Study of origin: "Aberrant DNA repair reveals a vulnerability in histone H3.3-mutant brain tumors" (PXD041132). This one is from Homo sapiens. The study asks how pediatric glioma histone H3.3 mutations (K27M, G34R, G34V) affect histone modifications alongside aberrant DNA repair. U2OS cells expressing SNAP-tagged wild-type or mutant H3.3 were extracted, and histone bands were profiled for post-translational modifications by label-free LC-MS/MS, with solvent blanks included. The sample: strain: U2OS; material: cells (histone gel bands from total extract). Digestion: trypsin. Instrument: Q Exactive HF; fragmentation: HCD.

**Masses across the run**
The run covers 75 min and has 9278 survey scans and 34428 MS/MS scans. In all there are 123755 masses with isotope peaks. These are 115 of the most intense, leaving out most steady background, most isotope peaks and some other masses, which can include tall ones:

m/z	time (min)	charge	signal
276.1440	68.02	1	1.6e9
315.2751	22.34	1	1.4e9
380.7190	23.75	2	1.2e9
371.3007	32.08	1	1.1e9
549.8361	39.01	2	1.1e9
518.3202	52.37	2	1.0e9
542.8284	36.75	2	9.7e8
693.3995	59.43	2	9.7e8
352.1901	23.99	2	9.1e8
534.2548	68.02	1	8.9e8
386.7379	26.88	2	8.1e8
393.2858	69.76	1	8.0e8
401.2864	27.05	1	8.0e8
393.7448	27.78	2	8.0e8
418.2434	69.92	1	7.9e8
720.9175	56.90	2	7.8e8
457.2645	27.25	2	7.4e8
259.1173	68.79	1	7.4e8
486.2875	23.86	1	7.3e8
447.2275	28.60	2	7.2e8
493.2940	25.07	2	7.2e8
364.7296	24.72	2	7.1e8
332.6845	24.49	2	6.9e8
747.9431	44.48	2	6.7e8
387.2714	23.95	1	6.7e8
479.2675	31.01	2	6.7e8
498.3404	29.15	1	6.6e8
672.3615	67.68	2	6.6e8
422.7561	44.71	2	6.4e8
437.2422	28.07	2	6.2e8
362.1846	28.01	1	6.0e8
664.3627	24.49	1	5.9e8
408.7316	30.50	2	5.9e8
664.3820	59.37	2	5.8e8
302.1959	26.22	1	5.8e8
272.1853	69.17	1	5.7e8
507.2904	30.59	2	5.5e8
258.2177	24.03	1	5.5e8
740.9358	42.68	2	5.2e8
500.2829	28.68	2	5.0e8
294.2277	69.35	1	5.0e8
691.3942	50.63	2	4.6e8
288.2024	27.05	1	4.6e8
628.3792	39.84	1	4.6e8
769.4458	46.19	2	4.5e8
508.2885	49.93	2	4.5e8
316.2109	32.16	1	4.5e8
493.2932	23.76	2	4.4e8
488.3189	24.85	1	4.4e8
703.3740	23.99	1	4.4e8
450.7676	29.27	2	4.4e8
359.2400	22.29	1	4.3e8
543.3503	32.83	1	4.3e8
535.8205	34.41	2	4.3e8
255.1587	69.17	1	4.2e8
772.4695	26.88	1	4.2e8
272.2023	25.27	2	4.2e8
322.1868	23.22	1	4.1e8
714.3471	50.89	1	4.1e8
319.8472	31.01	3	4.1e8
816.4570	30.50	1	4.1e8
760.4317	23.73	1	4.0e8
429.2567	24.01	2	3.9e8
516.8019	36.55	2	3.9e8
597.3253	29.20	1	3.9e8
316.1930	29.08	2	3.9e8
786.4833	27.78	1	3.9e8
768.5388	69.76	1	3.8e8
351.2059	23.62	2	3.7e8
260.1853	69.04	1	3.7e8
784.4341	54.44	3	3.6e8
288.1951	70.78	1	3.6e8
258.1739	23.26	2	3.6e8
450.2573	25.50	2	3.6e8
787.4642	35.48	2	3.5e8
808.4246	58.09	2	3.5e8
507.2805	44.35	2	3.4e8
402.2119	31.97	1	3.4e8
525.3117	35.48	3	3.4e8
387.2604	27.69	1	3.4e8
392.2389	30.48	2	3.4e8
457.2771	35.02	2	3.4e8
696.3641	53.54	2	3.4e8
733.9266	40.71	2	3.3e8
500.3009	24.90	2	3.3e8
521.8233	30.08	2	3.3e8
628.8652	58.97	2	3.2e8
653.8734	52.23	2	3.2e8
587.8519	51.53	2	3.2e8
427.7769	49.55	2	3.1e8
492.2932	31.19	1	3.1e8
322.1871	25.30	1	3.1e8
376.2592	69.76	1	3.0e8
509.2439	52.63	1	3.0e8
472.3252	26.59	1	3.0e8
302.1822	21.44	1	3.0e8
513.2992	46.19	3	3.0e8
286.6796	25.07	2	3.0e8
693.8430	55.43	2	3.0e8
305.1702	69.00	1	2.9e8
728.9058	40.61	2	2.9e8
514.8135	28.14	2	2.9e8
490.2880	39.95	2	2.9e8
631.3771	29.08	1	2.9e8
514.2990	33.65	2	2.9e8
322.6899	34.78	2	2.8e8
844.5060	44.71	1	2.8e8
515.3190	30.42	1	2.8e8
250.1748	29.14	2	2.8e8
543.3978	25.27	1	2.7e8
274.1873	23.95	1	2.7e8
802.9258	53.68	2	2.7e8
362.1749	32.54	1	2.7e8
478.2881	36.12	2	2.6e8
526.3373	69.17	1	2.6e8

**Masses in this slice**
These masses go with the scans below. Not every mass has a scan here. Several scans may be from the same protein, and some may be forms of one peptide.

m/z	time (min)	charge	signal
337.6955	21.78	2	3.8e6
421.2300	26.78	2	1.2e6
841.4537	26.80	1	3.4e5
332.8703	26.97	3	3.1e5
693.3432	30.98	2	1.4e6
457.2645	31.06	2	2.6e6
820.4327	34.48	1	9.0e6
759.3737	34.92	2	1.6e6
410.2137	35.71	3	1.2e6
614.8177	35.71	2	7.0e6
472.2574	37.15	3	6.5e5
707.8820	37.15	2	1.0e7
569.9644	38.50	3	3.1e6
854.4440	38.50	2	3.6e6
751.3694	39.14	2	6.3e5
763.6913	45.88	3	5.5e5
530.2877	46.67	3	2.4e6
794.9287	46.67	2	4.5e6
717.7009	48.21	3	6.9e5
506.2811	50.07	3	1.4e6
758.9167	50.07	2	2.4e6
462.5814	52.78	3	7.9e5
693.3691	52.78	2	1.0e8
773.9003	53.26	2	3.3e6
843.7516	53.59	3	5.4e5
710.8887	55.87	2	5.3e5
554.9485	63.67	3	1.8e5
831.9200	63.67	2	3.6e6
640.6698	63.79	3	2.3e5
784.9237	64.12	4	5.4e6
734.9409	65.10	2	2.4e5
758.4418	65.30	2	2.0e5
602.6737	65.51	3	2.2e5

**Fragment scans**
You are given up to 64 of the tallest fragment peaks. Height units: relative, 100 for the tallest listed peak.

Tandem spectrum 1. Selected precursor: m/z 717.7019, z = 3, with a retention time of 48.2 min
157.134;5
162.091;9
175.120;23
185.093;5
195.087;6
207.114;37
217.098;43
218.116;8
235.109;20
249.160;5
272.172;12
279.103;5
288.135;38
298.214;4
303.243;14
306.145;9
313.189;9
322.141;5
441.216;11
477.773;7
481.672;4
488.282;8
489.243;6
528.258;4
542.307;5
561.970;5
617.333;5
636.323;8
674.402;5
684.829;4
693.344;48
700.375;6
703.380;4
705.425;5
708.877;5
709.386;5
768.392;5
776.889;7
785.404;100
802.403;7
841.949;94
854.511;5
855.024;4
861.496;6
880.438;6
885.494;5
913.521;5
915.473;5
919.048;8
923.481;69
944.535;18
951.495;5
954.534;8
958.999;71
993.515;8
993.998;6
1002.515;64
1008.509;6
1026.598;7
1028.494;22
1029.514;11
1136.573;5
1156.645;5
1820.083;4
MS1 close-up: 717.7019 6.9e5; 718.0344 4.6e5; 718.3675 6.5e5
Peak annotations: 785.404: y13(2+), 841.949: y14(2+), 958.999: y16(2+), 923.481: y15(2+), 1002.515: y17(2+), 693.344: y12(2+), 217.098: b2-18, 288.135: b3-18, 207.114: a2, 175.120: y1, 235.109: b2, 306.145: b3, 488.282: y4, 636.323: y11(2+), 993.515: y17-18(2+), 802.403: y7, 776.889: y13-17(2+), 993.998: y17-17(2+), 322.141: internal SAY, 617.333: y5, 542.307: internal K(+56.03)NSR, 915.473: b16-18(2+), 684.829: y12-17(2+), 298.214: internal IK(+56.03)
Suggested sequence: FSAYIK(+56.03)NSRPEANEALER [fairly high, 90%]

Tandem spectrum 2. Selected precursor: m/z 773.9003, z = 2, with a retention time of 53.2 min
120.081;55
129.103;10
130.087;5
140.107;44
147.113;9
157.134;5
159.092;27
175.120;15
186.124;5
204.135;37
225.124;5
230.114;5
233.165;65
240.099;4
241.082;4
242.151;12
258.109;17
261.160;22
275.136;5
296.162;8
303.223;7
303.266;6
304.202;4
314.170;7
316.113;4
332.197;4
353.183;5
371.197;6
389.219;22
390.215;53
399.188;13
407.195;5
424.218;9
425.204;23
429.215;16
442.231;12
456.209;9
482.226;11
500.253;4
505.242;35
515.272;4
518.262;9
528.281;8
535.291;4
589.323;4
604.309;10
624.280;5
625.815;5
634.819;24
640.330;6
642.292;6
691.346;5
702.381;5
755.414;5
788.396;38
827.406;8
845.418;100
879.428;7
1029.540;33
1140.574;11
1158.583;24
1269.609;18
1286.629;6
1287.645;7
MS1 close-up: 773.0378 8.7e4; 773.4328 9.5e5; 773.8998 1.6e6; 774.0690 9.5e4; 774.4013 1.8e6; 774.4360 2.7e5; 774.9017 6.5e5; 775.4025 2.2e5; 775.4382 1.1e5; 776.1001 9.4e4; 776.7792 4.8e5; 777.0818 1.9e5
Peak annotations: 845.418: y8, 233.165: a2, 120.081: F immonium, 390.215: y3, 788.396: y7, 204.135: y2, 505.242: y4, 1029.540: y9, 159.092: W immonium, 1158.583: y10, 634.819: y11-18(2+), 261.160: b2, 389.219: b3, 1269.609: y11-17, 258.109: internal QE, 399.188: internal PSVD, 442.231: internal QEK(+56.03), 242.151: internal LQ, 129.103: y1-18, 604.309: y5, 147.113: y1, 424.218: internal QEK(+56.03)-18, 518.262: b4, 827.406: y8-18, 296.162: internal EK(+56.03)-18, 314.170: internal EK(+56.03), 371.197: b6-18(2+), 642.292: internal PSVDWG, 691.346: y6, 186.124: y2-18, 230.114: internal QE-28, 130.087: y1-17, 702.381: b5, 240.099: internal QE-18, 515.272: y9(2+), 500.253: b4-18
Suggested sequence: FLQEK(+56.03)GPSVDWGK [fairly high, 90%]

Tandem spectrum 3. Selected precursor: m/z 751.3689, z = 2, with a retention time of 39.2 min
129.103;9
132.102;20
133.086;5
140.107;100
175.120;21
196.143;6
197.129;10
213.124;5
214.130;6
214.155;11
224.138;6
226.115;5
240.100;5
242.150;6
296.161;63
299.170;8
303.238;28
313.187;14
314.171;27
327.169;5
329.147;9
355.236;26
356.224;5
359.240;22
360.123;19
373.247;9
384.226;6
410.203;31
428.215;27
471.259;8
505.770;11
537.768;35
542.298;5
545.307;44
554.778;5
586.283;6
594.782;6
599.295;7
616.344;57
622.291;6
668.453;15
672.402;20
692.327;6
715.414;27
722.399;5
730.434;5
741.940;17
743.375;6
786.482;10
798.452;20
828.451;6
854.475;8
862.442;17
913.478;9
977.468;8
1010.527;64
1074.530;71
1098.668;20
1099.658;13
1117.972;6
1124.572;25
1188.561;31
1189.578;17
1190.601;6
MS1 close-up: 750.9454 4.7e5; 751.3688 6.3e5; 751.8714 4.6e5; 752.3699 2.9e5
Peak annotations: 1074.530: y9, 1010.527: y9-64, 296.161: b2-18, 616.344: y5, 545.307: y4, 537.768: y9(2+), 1188.561: y10, 410.203: b3-18, 314.171: b2, 428.215: b3, 715.414: y6, 1124.572: y10-64, 359.240: y2, 175.120: y1, 798.452: y7-64, 360.123: internal PDM(+15.99), 862.442: y7, 505.770: y9-64(2+), 913.478: y8-64, 471.259: y3-17, 299.170: internal K(+56.03)N, 977.468: y8, 594.782: y10(2+), 622.291: b5-18, 586.283: y10-17(2+)
Suggested sequence: EK(+56.03)NPDM(+15.99)VAGEK(+56.03)R [fairly high, 90%]

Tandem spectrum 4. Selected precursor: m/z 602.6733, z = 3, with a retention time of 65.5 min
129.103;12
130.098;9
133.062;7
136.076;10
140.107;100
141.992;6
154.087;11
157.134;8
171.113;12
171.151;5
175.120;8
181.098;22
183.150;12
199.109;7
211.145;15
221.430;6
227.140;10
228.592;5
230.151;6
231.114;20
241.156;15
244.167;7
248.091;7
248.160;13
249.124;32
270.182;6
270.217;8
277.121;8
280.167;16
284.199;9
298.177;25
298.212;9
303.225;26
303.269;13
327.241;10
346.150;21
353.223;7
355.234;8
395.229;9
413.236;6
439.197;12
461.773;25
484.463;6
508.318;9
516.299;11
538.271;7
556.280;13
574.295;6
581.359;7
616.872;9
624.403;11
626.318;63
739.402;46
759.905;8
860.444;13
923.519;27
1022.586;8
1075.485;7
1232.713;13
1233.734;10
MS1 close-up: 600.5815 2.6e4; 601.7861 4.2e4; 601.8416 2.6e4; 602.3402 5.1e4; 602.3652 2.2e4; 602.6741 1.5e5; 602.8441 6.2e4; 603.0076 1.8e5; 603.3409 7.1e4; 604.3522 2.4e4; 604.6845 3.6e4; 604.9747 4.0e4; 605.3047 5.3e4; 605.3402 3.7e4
Peak annotations: 626.318: y6, 739.402: y7, 249.124: a2, 923.519: y8, 298.177: internal PTV, 280.167: internal PTV-18, 248.160: y2, 556.280: b5-18, 1232.713: y11, 129.103: y1-18, 616.872: y11(2+), 395.229: y3, 277.121: b2, 1022.586: y9, 355.234: internal K(+56.03)LG, 230.151: y2-18, 574.295: b5
Suggested sequence: EFPTVPLVK(+56.03)LGSSFTK [fairly high, 90%]

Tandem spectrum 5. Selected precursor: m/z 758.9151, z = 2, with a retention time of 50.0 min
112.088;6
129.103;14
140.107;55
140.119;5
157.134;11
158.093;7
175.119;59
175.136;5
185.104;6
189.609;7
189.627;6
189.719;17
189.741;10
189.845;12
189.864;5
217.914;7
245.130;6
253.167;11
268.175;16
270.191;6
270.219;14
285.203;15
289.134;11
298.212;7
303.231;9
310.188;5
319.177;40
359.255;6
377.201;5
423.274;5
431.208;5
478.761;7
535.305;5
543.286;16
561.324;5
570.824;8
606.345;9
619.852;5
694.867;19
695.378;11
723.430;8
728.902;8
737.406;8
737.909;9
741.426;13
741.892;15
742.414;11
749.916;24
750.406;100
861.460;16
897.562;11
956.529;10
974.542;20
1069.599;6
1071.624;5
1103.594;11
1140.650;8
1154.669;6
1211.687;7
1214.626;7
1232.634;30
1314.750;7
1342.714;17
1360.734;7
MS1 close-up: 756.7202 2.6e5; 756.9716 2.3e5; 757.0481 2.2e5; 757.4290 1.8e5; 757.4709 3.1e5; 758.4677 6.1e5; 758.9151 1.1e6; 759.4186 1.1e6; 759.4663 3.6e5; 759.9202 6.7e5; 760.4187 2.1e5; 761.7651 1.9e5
Peak annotations: 750.406: parent-17(2+), 175.119: y1, 1232.634: y11, 749.916: parent-18(2+), 974.542: y9, 694.867: y12(2+), 1342.714: b12, 543.286: b4, 861.460: y8, 268.175: b2-17, 285.203: b2, 1103.594: y10, 289.134: y2-17, 956.529: b8, 606.345: b11(2+), 1140.650: b10, 570.824: b10(2+), 1214.626: y11-18, 478.761: b8(2+), 158.093: y1-17, 1211.687: b11, 1069.599: b9, 112.088: R-17 immonium, 535.305: b9(2+), 431.208: y4-17, 561.324: y5, 377.201: y3
Suggested sequence: KREELSNVLAAMR [high, 99%]

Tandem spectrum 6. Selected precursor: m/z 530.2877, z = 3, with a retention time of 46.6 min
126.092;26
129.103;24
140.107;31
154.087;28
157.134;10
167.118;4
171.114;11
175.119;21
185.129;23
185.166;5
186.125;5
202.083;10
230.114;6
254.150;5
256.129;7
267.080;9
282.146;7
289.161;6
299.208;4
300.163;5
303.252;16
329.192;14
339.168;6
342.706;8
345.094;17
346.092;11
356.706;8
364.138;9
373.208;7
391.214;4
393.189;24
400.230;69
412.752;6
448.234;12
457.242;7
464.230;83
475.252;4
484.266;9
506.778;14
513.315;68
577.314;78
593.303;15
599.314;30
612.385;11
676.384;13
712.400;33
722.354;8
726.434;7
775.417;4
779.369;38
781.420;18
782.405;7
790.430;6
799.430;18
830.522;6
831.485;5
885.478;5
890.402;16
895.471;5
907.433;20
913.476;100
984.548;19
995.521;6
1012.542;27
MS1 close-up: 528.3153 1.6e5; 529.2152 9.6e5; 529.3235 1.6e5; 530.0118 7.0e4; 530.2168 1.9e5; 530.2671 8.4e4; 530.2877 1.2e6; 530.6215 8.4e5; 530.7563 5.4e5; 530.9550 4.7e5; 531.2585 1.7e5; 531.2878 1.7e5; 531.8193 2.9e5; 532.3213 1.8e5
Peak annotations: 913.476: b7, 464.230: y4, 577.314: y5, 400.230: y4-64, 513.315: y5-64, 712.400: b5, 599.314: b4, 1012.542: b8, 393.189: y3, 185.129: internal LA, 175.119: y1, 984.548: a8, 781.420: b6-18, 799.430: b6, 329.192: y3-64, 506.778: b8(2+), 676.384: y6, 448.234: b7-18(2+), 612.385: y6-64, 202.083: internal SN, 157.134: a1, 356.706: b5(2+), 457.242: b7(2+), 782.405: b6-17, 995.521: b8-17, 289.161: y5(2+), 790.430: y7, 895.471: b7-18, 885.478: a7, 300.163: b4(2+), 391.214: b6-18(2+)
Suggested sequence: K(+56.03)REELSNVLAAM(+15.99)R [low, 50%]; else (+56.03)-KREELSNVLAAM(+15.99)R [low, 40%]

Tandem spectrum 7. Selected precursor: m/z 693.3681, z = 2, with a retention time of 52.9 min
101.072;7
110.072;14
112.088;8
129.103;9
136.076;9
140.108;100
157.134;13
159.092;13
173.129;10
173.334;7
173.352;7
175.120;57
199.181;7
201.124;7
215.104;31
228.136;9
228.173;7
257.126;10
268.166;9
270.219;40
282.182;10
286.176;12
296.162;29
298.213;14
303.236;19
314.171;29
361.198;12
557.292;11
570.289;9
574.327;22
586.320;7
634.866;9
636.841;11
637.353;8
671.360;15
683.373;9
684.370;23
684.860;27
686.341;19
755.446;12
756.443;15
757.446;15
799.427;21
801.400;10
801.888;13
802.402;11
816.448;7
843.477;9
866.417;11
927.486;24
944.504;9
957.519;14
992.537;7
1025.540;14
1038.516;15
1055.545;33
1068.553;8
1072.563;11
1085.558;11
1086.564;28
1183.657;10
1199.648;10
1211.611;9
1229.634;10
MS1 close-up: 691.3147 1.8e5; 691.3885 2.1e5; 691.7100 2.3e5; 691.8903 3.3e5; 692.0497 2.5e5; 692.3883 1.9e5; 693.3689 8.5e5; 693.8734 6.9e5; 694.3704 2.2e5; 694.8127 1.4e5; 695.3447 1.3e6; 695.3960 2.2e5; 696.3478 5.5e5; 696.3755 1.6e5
Peak annotations: 175.120: y1, 1055.545: y8-17, 215.104: b2, 314.171: b3, 296.162: b3-18, 684.860: parent-17(2+), 927.486: y7-17, 684.370: parent-18(2+), 574.327: y4, 799.427: y6-17, 686.341: y5-17, 1025.540: b9, 159.092: W immonium, 286.176: a3, 361.198: y2, 557.292: y4-17, 636.841: y10(2+), 1072.563: y8, 173.129: internal TV-28, 257.126: internal QQ, 944.504: y7, 1211.611: b10, 683.373: b6, 228.136: internal VQ, 570.289: b5, 112.088: R-17 immonium, 816.448: y6, 586.320: y9(2+), 201.124: internal TV, 101.072: Q immonium
Suggested sequence: (+42.01)-ATVQQLEGRWR [high, 99%]

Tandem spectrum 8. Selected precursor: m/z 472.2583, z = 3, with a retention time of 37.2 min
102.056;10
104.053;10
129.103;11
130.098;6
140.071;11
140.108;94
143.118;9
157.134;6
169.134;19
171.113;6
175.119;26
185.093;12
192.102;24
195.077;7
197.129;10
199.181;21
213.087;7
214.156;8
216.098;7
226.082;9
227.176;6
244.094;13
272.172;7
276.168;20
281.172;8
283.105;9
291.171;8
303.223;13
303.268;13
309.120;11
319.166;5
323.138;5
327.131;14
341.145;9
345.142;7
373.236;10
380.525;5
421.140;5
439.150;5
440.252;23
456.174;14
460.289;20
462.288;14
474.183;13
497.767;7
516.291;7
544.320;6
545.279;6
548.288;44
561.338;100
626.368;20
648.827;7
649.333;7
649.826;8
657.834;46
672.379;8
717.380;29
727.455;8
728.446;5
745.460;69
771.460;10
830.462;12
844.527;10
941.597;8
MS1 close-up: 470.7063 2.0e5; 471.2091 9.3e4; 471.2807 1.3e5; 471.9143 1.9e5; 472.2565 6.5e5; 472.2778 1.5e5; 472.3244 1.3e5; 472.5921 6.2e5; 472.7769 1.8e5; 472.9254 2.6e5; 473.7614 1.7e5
Peak annotations: 561.338: y4, 745.460: y5, 175.119: y1, 460.289: y3, 276.168: y2, 456.174: b4-18, 462.288: y7-18(2+), 327.131: b3-18, 474.183: b4, 373.236: y5(2+), 844.527: y6, 102.056: a1, 341.145: internal NEP, 727.455: y5-18, 281.172: y4(2+), 213.087: b2-18, 345.142: b3, 323.138: internal NEP-18
Suggested sequence: ETNEPVK(+56.03)TK(+56.03)TR [fairly high, 90%]

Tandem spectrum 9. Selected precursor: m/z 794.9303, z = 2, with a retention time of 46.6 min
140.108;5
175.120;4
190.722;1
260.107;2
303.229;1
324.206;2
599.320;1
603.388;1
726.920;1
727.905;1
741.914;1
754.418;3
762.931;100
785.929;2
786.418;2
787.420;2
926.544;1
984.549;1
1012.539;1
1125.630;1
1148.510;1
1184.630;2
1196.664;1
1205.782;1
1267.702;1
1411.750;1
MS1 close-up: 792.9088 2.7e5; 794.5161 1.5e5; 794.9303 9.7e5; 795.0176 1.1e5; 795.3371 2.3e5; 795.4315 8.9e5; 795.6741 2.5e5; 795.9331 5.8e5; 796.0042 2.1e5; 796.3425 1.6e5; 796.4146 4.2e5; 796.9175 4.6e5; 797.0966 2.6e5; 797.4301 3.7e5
Peak annotations: 762.931: parent-64(2+), 175.120: y1, 785.929: parent-18(2+), 1184.630: y11-64, 786.418: parent-17(2+), 324.206: b2-17, 926.544: y9-64, 1125.630: b9, 1196.664: b10, 1012.539: b8, 984.549: a8, 599.320: b4, 1267.702: b11
Suggested sequence: K(+56.03)REELSNVLAAM(+15.99)R [very low, 35%]

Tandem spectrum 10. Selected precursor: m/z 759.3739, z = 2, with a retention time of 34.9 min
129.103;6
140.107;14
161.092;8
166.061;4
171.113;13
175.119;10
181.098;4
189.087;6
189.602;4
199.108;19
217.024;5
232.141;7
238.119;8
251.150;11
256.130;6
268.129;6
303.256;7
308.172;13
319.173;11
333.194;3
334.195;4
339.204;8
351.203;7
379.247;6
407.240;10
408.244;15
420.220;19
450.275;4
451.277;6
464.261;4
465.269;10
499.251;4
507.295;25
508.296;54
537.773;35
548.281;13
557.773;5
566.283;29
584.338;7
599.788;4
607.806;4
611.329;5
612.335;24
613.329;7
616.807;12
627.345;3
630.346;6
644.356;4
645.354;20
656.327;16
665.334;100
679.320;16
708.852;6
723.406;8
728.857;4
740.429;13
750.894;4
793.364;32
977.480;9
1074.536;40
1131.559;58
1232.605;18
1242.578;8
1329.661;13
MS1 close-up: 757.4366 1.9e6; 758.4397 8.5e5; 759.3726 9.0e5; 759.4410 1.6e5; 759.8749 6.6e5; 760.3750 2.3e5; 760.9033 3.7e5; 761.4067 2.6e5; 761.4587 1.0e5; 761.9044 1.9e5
Peak annotations: 665.334: y12(2+), 1131.559: y10, 1074.536: y9, 537.773: y9(2+), 793.364: y7, 566.283: y10(2+), 199.108: internal PT, 420.220: y4, 1232.605: y11, 656.327: y12-18(2+), 679.320: y6, 548.281: y5, 171.113: internal PT-28, 1329.661: y12, 616.807: y11(2+), 319.173: y3, 175.119: y1, 977.480: y8, 238.119: internal PTG-18, 161.092: a2, 339.204: internal GPK(+56.03), 232.141: y2, 708.852: y13(2+), 256.130: internal PTG, 189.087: b2, 268.129: b3-18, 557.773: y10-17(2+), 181.098: internal PT-18, 607.806: y11-18(2+)
Suggested sequence: TSPTGPK(+56.03)NMQTSGR [fairly high, 90%]

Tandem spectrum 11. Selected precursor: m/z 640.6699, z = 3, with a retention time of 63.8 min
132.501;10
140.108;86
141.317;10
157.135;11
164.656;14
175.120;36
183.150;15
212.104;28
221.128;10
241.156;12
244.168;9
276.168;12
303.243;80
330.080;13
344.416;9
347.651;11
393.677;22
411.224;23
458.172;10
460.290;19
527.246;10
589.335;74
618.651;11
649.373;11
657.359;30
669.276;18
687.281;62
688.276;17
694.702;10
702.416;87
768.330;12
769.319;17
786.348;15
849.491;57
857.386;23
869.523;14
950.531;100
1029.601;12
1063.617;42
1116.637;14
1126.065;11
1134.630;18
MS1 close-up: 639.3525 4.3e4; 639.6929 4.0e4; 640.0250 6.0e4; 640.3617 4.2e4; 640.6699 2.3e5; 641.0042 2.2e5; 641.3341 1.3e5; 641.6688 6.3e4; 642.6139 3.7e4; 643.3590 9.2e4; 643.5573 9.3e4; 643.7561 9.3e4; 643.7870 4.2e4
Peak annotations: 950.531: y7, 702.416: y5, 589.335: y4, 687.281: b6, 849.491: y6, 1063.617: y8, 175.120: y1, 212.104: internal PN, 857.386: b8, 460.290: y3, 669.276: b6-18, 769.319: b7-17, 786.348: b7, 1116.637: y9-18, 276.168: y2, 768.330: b7-18, 458.172: b4-18
Suggested sequence: QMTDPNVALTFLEK(+56.03)TR [fairly high, 90%]

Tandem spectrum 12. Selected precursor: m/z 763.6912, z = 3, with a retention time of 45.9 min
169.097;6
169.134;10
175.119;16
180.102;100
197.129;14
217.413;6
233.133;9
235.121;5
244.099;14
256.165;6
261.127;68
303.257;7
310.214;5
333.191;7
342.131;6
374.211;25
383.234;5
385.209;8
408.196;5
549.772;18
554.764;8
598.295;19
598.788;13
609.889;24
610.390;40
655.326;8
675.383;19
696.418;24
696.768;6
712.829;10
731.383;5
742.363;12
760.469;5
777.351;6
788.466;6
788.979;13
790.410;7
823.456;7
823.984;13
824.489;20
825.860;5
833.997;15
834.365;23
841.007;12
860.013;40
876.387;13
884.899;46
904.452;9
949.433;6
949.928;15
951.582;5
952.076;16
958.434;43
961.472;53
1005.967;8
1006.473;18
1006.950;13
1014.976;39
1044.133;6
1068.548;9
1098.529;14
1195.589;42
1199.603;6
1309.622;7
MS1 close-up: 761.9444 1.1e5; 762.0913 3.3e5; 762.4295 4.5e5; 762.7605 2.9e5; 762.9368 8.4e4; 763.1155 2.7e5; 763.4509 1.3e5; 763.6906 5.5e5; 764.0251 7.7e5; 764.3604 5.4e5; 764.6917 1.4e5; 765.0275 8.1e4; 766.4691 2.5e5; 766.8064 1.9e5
Peak annotations: 261.127: b2, 961.472: y9, 884.899: y16(2+), 958.434: y17(2+), 1195.589: y11, 1014.976: y18(2+), 374.211: b3, 834.365: y15(2+), 675.383: y6, 598.295: y11(2+), 549.772: y10(2+), 1006.473: y18-17(2+), 175.119: y1, 949.928: y17-17(2+), 1098.529: y10, 197.129: b2-64, 876.387: y16-17(2+), 742.363: parent-64(3+), 712.829: y13(2+), 904.452: y8, 233.133: a2, 1005.967: b18-17(2+), 655.326: y12(2+), 1309.622: y12, 333.191: y3, 790.410: y7, 777.351: y14(2+), 256.165: internal AK(+56.03), 949.433: y17-18(2+), 825.860: y15-17(2+), 408.196: internal M(+15.99)LF, 310.214: b3-64, 235.121: internal PH
Suggested sequence: IM(+15.99)LFTNEDNPHGNDSAK(+56.03)ASR [medium, 70%]

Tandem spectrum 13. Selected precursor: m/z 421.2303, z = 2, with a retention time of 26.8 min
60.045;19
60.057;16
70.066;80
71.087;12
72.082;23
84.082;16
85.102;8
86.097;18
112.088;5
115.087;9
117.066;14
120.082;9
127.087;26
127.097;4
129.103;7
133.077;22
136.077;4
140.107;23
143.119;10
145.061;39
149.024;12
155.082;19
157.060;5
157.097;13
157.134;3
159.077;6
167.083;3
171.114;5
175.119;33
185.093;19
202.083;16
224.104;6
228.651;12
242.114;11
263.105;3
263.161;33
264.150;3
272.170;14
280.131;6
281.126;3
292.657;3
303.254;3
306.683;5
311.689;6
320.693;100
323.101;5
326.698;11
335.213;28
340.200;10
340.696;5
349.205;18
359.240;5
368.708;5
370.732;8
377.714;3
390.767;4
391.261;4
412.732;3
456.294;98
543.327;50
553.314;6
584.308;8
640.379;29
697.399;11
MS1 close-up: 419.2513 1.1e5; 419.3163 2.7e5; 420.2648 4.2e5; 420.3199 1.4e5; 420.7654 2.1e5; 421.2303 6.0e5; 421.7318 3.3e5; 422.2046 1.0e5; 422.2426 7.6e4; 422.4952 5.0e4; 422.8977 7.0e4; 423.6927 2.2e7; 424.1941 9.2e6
Peak annotations: 320.693: y5(2+), 456.294: y3, 70.066: P immonium, 543.327: y4, 145.061: b2, 175.119: y1, 263.161: y4-18(2+), 640.379: y5, 127.087: internal GP-28, 155.082: internal GP, 185.093: internal PS, 60.045: a1, 349.205: y6(2+), 202.083: b3, 272.170: y4(2+), 117.066: a2, 157.097: internal PS-28, 242.114: internal GPS, 697.399: y6, 340.200: y6-18(2+), 224.104: internal GPS-18, 311.689: y5-18(2+), 359.240: y2, 112.088: R-17 immonium, 368.708: y7-18(2+), 281.126: b4-18, 167.083: internal PS-18, 377.714: y7(2+)
Suggested sequence: SGGPSPK(+56.03)R [fairly high, 90%]

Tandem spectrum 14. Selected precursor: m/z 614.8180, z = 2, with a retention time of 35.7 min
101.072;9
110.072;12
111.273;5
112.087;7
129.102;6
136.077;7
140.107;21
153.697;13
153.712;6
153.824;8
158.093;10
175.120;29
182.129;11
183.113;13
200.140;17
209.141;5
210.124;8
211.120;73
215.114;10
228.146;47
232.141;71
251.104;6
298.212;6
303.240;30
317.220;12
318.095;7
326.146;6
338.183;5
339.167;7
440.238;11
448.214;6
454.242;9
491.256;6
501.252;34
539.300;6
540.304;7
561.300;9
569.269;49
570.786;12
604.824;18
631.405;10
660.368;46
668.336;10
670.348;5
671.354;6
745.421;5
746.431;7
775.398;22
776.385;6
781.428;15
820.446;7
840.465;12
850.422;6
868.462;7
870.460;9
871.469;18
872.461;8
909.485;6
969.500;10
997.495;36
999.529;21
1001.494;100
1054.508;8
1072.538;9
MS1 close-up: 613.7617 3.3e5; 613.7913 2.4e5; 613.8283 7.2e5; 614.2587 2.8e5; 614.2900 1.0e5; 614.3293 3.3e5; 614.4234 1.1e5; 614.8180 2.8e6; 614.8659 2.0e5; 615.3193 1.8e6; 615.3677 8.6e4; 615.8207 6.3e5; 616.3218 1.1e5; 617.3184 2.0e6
Peak annotations: 1001.494: y9, 211.120: b2-17, 232.141: y2, 569.269: b5, 228.146: b2, 660.368: y6, 997.495: b9, 501.252: y9(2+), 175.120: y1, 775.398: y7, 781.428: b7, 840.465: a8, 570.786: y10-17(2+), 668.336: b6, 969.500: a9, 158.093: y1-17, 215.114: y2-17, 561.300: y5, 454.242: b4, 1054.508: b10, 868.462: b8, 112.087: R-17 immonium, 448.214: y4
Suggested sequence: ARPEDVISEGR [high, 99%]

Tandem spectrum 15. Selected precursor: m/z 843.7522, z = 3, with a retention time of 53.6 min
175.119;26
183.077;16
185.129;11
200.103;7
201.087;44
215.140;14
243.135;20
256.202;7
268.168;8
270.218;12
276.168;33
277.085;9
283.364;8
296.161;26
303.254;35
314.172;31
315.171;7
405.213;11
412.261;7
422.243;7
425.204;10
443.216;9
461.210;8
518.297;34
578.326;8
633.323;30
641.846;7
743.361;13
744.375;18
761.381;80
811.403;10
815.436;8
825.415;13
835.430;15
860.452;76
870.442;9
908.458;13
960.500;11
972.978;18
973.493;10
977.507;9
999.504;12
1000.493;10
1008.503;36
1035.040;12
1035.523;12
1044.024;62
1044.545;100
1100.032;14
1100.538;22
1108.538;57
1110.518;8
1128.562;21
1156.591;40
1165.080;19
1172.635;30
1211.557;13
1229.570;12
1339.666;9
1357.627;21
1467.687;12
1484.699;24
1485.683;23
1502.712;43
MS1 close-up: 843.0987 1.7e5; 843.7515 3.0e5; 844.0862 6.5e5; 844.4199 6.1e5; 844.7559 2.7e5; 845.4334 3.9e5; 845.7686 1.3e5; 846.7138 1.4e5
Peak annotations: 761.381: y6, 860.452: y7, 1044.024: y17(2+), 1108.538: y18(2+), 201.087: b2, 1156.591: y19-17(2+), 1008.503: y16(2+), 518.297: y4, 276.168: y2, 314.172: b3, 633.323: y5, 1172.635: y9, 296.161: b3-18, 175.119: y1, 1485.683: b13, 1100.538: y18-17(2+) isotope, 1357.627: b12, 243.135: internal LE, 1165.080: y19(2+), 972.978: y15(2+), 183.077: b2-18, 1100.032: y18-17(2+), 215.140: internal LE-28, 908.458: y14(2+), 1211.557: b11-18, 743.361: y6-18, 1035.523: y17-17(2+), 1229.570: b11, 999.504: y16-18(2+), 1467.687: b13-18, 185.129: internal AL, 405.213: y3, 425.204: b4-18, 870.442: b8, 443.216: b4, 1110.518: b10-18, 641.846: y10-18(2+)
Suggested sequence: EALEAAEREETQQK(+56.03)VQDLETR [fairly high, 90%]

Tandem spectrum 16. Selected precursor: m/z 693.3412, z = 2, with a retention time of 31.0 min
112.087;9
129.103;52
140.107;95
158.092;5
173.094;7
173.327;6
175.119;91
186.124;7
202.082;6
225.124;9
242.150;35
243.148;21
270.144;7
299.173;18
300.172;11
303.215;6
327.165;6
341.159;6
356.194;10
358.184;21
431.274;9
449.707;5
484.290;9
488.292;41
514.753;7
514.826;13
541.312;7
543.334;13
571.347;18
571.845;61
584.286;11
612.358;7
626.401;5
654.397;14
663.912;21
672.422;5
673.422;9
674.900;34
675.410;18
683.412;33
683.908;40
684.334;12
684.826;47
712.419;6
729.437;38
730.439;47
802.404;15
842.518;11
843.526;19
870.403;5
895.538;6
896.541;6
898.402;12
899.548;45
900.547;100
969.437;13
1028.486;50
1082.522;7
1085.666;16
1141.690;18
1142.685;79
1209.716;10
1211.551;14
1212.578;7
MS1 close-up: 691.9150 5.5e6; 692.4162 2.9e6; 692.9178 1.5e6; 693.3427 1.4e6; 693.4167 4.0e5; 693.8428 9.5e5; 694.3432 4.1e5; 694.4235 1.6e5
Peak annotations: 175.119: y1, 684.826: parent-17(2+), 358.184: b3, 802.404: y7, 1211.551: b11, 969.437: b9, 898.402: b8, 684.334: parent-18(2+), 584.286: b5, 112.087: R-17 immonium, 514.753: y9(2+), 1082.522: b10, 202.082: b2, 341.159: b3-17, 870.403: a8, 449.707: b8(2+), 158.092: y1-17
Suggested sequence: NSRPEANEALER [high, 99%]

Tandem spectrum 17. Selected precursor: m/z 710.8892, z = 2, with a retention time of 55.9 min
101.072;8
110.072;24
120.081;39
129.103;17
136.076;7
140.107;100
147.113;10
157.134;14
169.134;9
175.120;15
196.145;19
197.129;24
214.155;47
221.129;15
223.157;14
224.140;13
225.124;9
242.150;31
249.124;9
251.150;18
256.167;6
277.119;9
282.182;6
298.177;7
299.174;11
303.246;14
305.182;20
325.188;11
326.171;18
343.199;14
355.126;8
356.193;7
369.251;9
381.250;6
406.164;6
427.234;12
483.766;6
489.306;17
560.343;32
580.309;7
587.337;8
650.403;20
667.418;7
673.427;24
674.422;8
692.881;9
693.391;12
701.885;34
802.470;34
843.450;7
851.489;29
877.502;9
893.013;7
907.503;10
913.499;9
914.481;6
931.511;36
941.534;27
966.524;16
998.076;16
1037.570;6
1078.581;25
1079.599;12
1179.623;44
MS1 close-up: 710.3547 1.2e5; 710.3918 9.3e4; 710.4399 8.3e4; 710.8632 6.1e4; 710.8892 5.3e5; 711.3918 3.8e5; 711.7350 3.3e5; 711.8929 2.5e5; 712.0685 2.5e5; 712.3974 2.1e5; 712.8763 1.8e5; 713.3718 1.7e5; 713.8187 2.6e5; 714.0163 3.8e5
Peak annotations: 214.155: a2, 1179.623: y10, 120.081: F immonium, 931.511: y8, 701.885: parent-18(2+), 802.470: y7, 560.343: y5, 242.150: b2, 1078.581: y9, 673.427: y6, 305.182: y3, 326.171: b3-17, 129.103: y1-18, 489.306: y4, 221.129: internal TF-28, 343.199: b3, 224.140: b2-18, 325.188: b3-18, 147.113: y1, 225.124: b2-17, 249.124: internal TF, 913.499: y8-18, 369.251: internal IAK(+56.03), 277.119: internal FE, 101.072: a1, 256.167: internal AK(+56.03), 914.481: y8-17, 406.164: internal FEE
Suggested sequence: QLTFEEIAK(+56.03)SAK [fairly high, 90%]

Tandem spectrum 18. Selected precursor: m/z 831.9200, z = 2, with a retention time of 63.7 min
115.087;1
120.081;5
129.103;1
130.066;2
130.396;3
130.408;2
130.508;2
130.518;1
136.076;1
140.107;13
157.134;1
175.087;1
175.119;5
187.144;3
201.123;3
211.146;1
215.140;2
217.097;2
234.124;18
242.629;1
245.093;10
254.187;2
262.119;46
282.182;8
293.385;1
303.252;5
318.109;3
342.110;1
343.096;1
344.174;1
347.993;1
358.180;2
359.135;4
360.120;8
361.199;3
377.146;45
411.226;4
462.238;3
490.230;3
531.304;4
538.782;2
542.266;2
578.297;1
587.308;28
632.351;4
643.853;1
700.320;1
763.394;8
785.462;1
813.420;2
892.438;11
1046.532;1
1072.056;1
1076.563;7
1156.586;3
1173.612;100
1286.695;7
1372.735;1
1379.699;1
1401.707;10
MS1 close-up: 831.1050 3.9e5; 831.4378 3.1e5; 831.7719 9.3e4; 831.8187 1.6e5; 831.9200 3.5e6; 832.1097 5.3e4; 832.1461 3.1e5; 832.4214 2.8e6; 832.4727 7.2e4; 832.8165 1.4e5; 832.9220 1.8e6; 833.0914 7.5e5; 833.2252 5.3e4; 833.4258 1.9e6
Peak annotations: 1173.612: y9, 262.119: b2, 377.146: b3, 587.308: y9(2+), 234.124: a2, 892.438: y7, 245.093: b2-17, 763.394: y6, 282.182: internal PK(+56.03), 360.120: b3-17, 1286.695: y10, 1076.563: y8, 120.081: F immonium, 175.119: y1, 359.135: b3-18, 632.351: y5, 531.304: y4, 411.226: internal PK(+56.03)E, 361.199: y2, 1156.586: y9-17, 462.238: a4, 490.230: b4, 254.187: internal PK(+56.03)-28, 542.266: internal PK(+56.03)EM, 538.782: y8(2+), 344.174: y2-17, 578.297: y9-18(2+), 211.146: internal IP, 643.853: y10(2+)
Suggested sequence: NFDIPK(+56.03)EMTGIWR [fairly high, 90%]

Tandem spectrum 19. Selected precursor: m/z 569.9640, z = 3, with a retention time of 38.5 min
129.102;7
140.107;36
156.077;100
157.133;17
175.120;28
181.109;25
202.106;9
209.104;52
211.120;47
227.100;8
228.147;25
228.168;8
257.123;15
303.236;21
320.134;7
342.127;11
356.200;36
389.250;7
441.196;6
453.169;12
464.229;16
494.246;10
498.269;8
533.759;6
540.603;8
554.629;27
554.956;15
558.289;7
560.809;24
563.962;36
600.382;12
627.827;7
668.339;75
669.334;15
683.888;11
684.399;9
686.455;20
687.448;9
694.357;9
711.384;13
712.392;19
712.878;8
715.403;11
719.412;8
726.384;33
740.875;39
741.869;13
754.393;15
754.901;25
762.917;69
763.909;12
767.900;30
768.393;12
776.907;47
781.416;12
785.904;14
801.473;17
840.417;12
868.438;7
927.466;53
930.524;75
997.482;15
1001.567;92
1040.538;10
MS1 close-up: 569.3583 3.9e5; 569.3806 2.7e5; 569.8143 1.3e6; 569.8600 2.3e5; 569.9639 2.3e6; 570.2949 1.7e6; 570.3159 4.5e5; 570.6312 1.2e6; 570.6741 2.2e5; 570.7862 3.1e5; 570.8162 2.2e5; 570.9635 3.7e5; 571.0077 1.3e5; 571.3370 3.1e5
Against scan 14, the neutral mass is about 479.25 Da heavier. Shared peaks include scan 14's b2, b6, b7 and b9. Moved by the same mass, divided by the ion's charge: scan 14's y2 to 711.384 (y6 here), y4 to 927.466 (y8 here), y5 to 1040.538 (y9 here), y9(2+) to 740.875 (y13(2+) here).
Peak annotations: 156.077: y1, 668.339: b6, 927.466: y8, 211.120: b2-17, 776.907: b14(2+), 740.875: y13(2+), 356.200: y6(2+), 563.962: parent-18(3+), 726.384: b13(2+), 767.900: b14-18(2+), 228.147: b2, 464.229: y8(2+), 257.123: y2, 997.482: b9, 711.384: y6, 768.393: b14-17(2+), 781.416: b7, 840.417: y7, 342.127: internal PED, 1040.538: y9, 694.357: y6-17, 498.269: y4, 227.100: internal PE, 627.827: y11(2+), 868.438: b8, 441.196: internal PEDV
Suggested sequence: ARPEDVISEGRGK(+56.03)TH [fairly high, 90%]

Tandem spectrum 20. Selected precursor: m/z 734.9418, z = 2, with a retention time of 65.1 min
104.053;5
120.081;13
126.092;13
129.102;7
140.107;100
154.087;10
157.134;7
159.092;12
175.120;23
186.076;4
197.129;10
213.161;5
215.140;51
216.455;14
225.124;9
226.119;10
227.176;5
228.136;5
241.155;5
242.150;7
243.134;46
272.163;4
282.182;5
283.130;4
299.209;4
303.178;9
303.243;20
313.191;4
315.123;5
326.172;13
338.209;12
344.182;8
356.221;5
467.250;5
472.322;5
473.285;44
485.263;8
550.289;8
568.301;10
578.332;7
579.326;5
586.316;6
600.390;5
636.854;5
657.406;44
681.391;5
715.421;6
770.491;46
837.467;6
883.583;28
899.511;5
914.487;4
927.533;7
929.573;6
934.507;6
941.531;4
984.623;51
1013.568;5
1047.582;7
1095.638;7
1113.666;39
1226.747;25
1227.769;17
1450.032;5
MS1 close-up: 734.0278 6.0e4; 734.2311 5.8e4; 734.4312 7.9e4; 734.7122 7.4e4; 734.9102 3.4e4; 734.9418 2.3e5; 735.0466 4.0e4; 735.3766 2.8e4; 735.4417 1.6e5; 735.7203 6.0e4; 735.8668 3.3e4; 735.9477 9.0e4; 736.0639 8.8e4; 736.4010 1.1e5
Peak annotations: 984.623: y8, 215.140: a2, 770.491: y6, 243.134: b2, 473.285: y4, 657.406: y5, 1113.666: y9, 883.583: y7, 1226.747: y10, 175.120: y1, 326.172: internal LET-18, 338.209: b3-18, 568.301: b5-18, 225.124: b2-18, 303.178: y2, 485.263: b4, 344.182: internal LET, 1095.638: y9-18, 242.150: internal K(+56.03)G, 586.316: b5, 227.176: internal IL, 467.250: b4-18, 681.391: b6-18, 356.221: b3
Suggested sequence: EILETLIK(+56.03)GLQR [fairly high, 90%]

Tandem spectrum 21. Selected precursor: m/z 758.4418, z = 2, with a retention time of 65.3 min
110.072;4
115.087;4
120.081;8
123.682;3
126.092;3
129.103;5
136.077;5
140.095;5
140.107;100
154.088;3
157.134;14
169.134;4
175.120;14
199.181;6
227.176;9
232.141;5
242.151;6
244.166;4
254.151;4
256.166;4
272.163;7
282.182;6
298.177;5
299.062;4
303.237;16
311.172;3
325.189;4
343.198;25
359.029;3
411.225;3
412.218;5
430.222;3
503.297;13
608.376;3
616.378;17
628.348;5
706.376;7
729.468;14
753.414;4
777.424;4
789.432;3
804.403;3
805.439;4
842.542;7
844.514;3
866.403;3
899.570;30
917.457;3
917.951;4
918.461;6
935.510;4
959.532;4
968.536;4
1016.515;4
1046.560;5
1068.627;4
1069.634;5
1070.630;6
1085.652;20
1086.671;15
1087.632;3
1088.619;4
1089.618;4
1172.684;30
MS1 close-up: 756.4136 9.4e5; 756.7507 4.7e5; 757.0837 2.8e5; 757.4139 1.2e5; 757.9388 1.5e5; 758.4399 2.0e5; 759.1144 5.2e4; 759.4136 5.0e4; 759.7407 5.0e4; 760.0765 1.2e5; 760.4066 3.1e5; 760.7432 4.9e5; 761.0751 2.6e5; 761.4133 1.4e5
Peak annotations: 1172.684: y11, 899.570: y9, 343.198: b3, 1085.652: y10, 616.378: y6, 729.468: y7, 175.120: y1, 503.297: y5, 842.542: y8, 272.163: internal LGT, 1070.630: y10-17 2nd isotope, 232.141: y2, 1069.634: y10-17 isotope, 412.218: b4-18, 1068.627: y10-17, 325.189: b3-18, 254.151: internal LGT-18
Suggested sequence: SAK(+56.03)SWGLILGTLGR selected as M+1 [fairly high, 90%]

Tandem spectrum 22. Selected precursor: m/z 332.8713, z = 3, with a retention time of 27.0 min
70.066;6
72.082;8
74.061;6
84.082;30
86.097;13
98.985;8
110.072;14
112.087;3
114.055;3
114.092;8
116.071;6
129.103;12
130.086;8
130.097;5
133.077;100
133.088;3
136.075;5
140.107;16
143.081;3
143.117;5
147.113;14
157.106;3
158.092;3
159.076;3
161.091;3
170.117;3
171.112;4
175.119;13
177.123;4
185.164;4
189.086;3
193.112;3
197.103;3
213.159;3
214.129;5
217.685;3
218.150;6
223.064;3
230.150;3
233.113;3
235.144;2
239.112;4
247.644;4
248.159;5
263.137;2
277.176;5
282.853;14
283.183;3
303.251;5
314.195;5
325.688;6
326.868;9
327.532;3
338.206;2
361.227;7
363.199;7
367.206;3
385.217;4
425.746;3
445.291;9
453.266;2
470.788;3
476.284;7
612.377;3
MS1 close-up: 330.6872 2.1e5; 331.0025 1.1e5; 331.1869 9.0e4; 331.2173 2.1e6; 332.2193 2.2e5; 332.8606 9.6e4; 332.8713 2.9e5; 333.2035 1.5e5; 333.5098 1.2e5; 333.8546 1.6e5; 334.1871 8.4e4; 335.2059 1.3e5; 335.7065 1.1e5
Peak annotations: 84.082: K-17 immonium, 147.113: y1, 110.072: H immonium, 86.097: L/I immonium, 129.103: y1-18, 326.868: parent-18(3+), 130.086: y1-17, 74.061: y1(2+), 116.071: y2-17(2+), 214.129: b2, 248.159: y2, 385.217: y3, 612.377: b5, 197.103: b2-17, 367.206: y3-18, 193.112: y3(2+), 230.150: y2-18, 112.087: R-17 immonium, 425.746: b7(2+)
Suggested sequence: GRLTK(+56.03)HTK [fairly high, 85%]

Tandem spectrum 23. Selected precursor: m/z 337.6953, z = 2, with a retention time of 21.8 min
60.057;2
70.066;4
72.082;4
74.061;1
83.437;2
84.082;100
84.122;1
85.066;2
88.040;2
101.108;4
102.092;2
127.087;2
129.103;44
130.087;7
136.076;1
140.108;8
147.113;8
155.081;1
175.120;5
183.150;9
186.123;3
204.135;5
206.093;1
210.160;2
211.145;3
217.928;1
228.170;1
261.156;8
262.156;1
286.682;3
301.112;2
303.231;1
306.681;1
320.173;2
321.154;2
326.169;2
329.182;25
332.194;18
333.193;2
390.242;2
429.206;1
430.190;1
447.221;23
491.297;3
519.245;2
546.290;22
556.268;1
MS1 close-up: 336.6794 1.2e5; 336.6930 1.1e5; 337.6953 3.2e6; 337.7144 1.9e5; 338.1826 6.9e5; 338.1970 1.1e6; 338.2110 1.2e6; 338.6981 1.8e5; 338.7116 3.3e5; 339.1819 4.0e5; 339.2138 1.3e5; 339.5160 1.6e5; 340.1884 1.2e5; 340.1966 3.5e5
Peak annotations: 84.082: K-17 immonium, 129.103: y1-18, 329.182: parent-17(2+), 447.221: y5, 546.290: y6, 332.194: y4, 261.156: y3, 147.113: y1, 130.087: y1-17, 204.135: y2, 101.108: a1, 72.082: V immonium, 211.145: b2-17, 186.123: y2-18, 210.160: b2-18, 88.040: D immonium, 326.169: b3-17, 228.170: b2, 429.206: y5-18, 430.190: y5-17
Suggested sequence: KVDAGGK [high, 99%]

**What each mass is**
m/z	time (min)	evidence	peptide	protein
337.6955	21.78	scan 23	KVDAGGK	RPL6
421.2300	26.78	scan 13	SGGPSPK(+56.03)R	RBMXL1
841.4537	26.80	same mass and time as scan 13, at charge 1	SGGPSPK(+56.03)R	RBMXL1
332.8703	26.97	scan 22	GRLTK(+56.03)HTK	RPL36
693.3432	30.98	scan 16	NSRPEANEALER	CLIC4
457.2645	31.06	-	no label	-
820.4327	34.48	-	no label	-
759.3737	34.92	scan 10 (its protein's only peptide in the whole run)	TSPTGPK(+56.03)NMQTSGR	MAPRE3 (rests on one peptide)
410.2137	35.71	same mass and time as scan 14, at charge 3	ARPEDVISEGR	MPST
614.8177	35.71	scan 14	ARPEDVISEGR	MPST
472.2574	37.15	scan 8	ETNEPVK(+56.03)TK(+56.03)TR	XRCC6
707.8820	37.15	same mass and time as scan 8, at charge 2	ETNEPVK(+56.03)TK(+56.03)TR	XRCC6
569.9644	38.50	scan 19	ARPEDVISEGRGK(+56.03)TH	MPST
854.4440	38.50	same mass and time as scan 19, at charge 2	ARPEDVISEGRGK(+56.03)TH	MPST
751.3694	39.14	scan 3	EK(+56.03)NPDM(+15.99)VAGEK(+56.03)R	EIF2S2
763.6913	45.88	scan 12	IM(+15.99)LFTNEDNPHGNDSAK(+56.03)ASR (uncertain)	XRCC6, if the peptide is right
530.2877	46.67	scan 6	K(+56.03)REELSNVLAAM(+15.99)R (site uncertain)	RPL36
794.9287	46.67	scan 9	K(+56.03)REELSNVLAAM(+15.99)R (only a guess)	RPL36, if the peptide is right
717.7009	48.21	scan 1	FSAYIK(+56.03)NSRPEANEALER	CLIC4
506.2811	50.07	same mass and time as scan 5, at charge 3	KREELSNVLAAMR	RPL36
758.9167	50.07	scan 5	KREELSNVLAAMR	RPL36
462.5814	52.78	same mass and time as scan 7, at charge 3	(+42.01)-ATVQQLEGRWR	FABP5
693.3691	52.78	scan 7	(+42.01)-ATVQQLEGRWR	FABP5
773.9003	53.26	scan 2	FLQEK(+56.03)GPSVDWGK	UGP2
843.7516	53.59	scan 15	EALEAAEREETQQK(+56.03)VQDLETR	HOMER3
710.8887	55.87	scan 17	QLTFEEIAK(+56.03)SAK	PSMD13
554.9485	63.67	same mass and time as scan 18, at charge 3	NFDIPK(+56.03)EMTGIWR	CLIC4
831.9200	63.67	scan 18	NFDIPK(+56.03)EMTGIWR	CLIC4
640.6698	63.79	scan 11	QMTDPNVALTFLEK(+56.03)TR	PSMD13
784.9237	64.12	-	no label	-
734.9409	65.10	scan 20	EILETLIK(+56.03)GLQR	GFPT1
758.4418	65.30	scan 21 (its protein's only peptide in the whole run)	SAK(+56.03)SWGLILGTLGR selected as M+1	DPH1 (rests on one peptide)
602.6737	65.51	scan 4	EFPTVPLVK(+56.03)LGSSFTK	UGP2

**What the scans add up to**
- Scans 1, 16 and 18: 3 peptides of Chloride intracellular channel protein 4 (CLIC4, Q9Y696). These scans cover residues 125-142 and 207-219 of its 253 residues.
- Scans 2 and 4: 2 peptides of UTP--glucose-1-phosphate uridylyltransferase (UGP2, Q16851). These scans cover residues 65-77 and 423-438 of its 508 residues.
- Scans 5, 6 and 22: 2 peptides of Large ribosomal subunit protein eL36 (RPL36, Q9Y3U8). These scans cover residues 31-38 and 86-98 of its 105 residues. Scan 9 may belong here too.
- Scans 11 and 17: 2 peptides of 26S proteasome non-ATPase regulatory subunit 13 (PSMD13, Q9UNM6). These scans cover residues 86-101 and 290-301 of its 376 residues.
- Scans 14 and 19: 2 peptides of 3-mercaptopyruvate sulfurtransferase (MPST, P25325). These scans cover residues 283-297 of its 297 residues.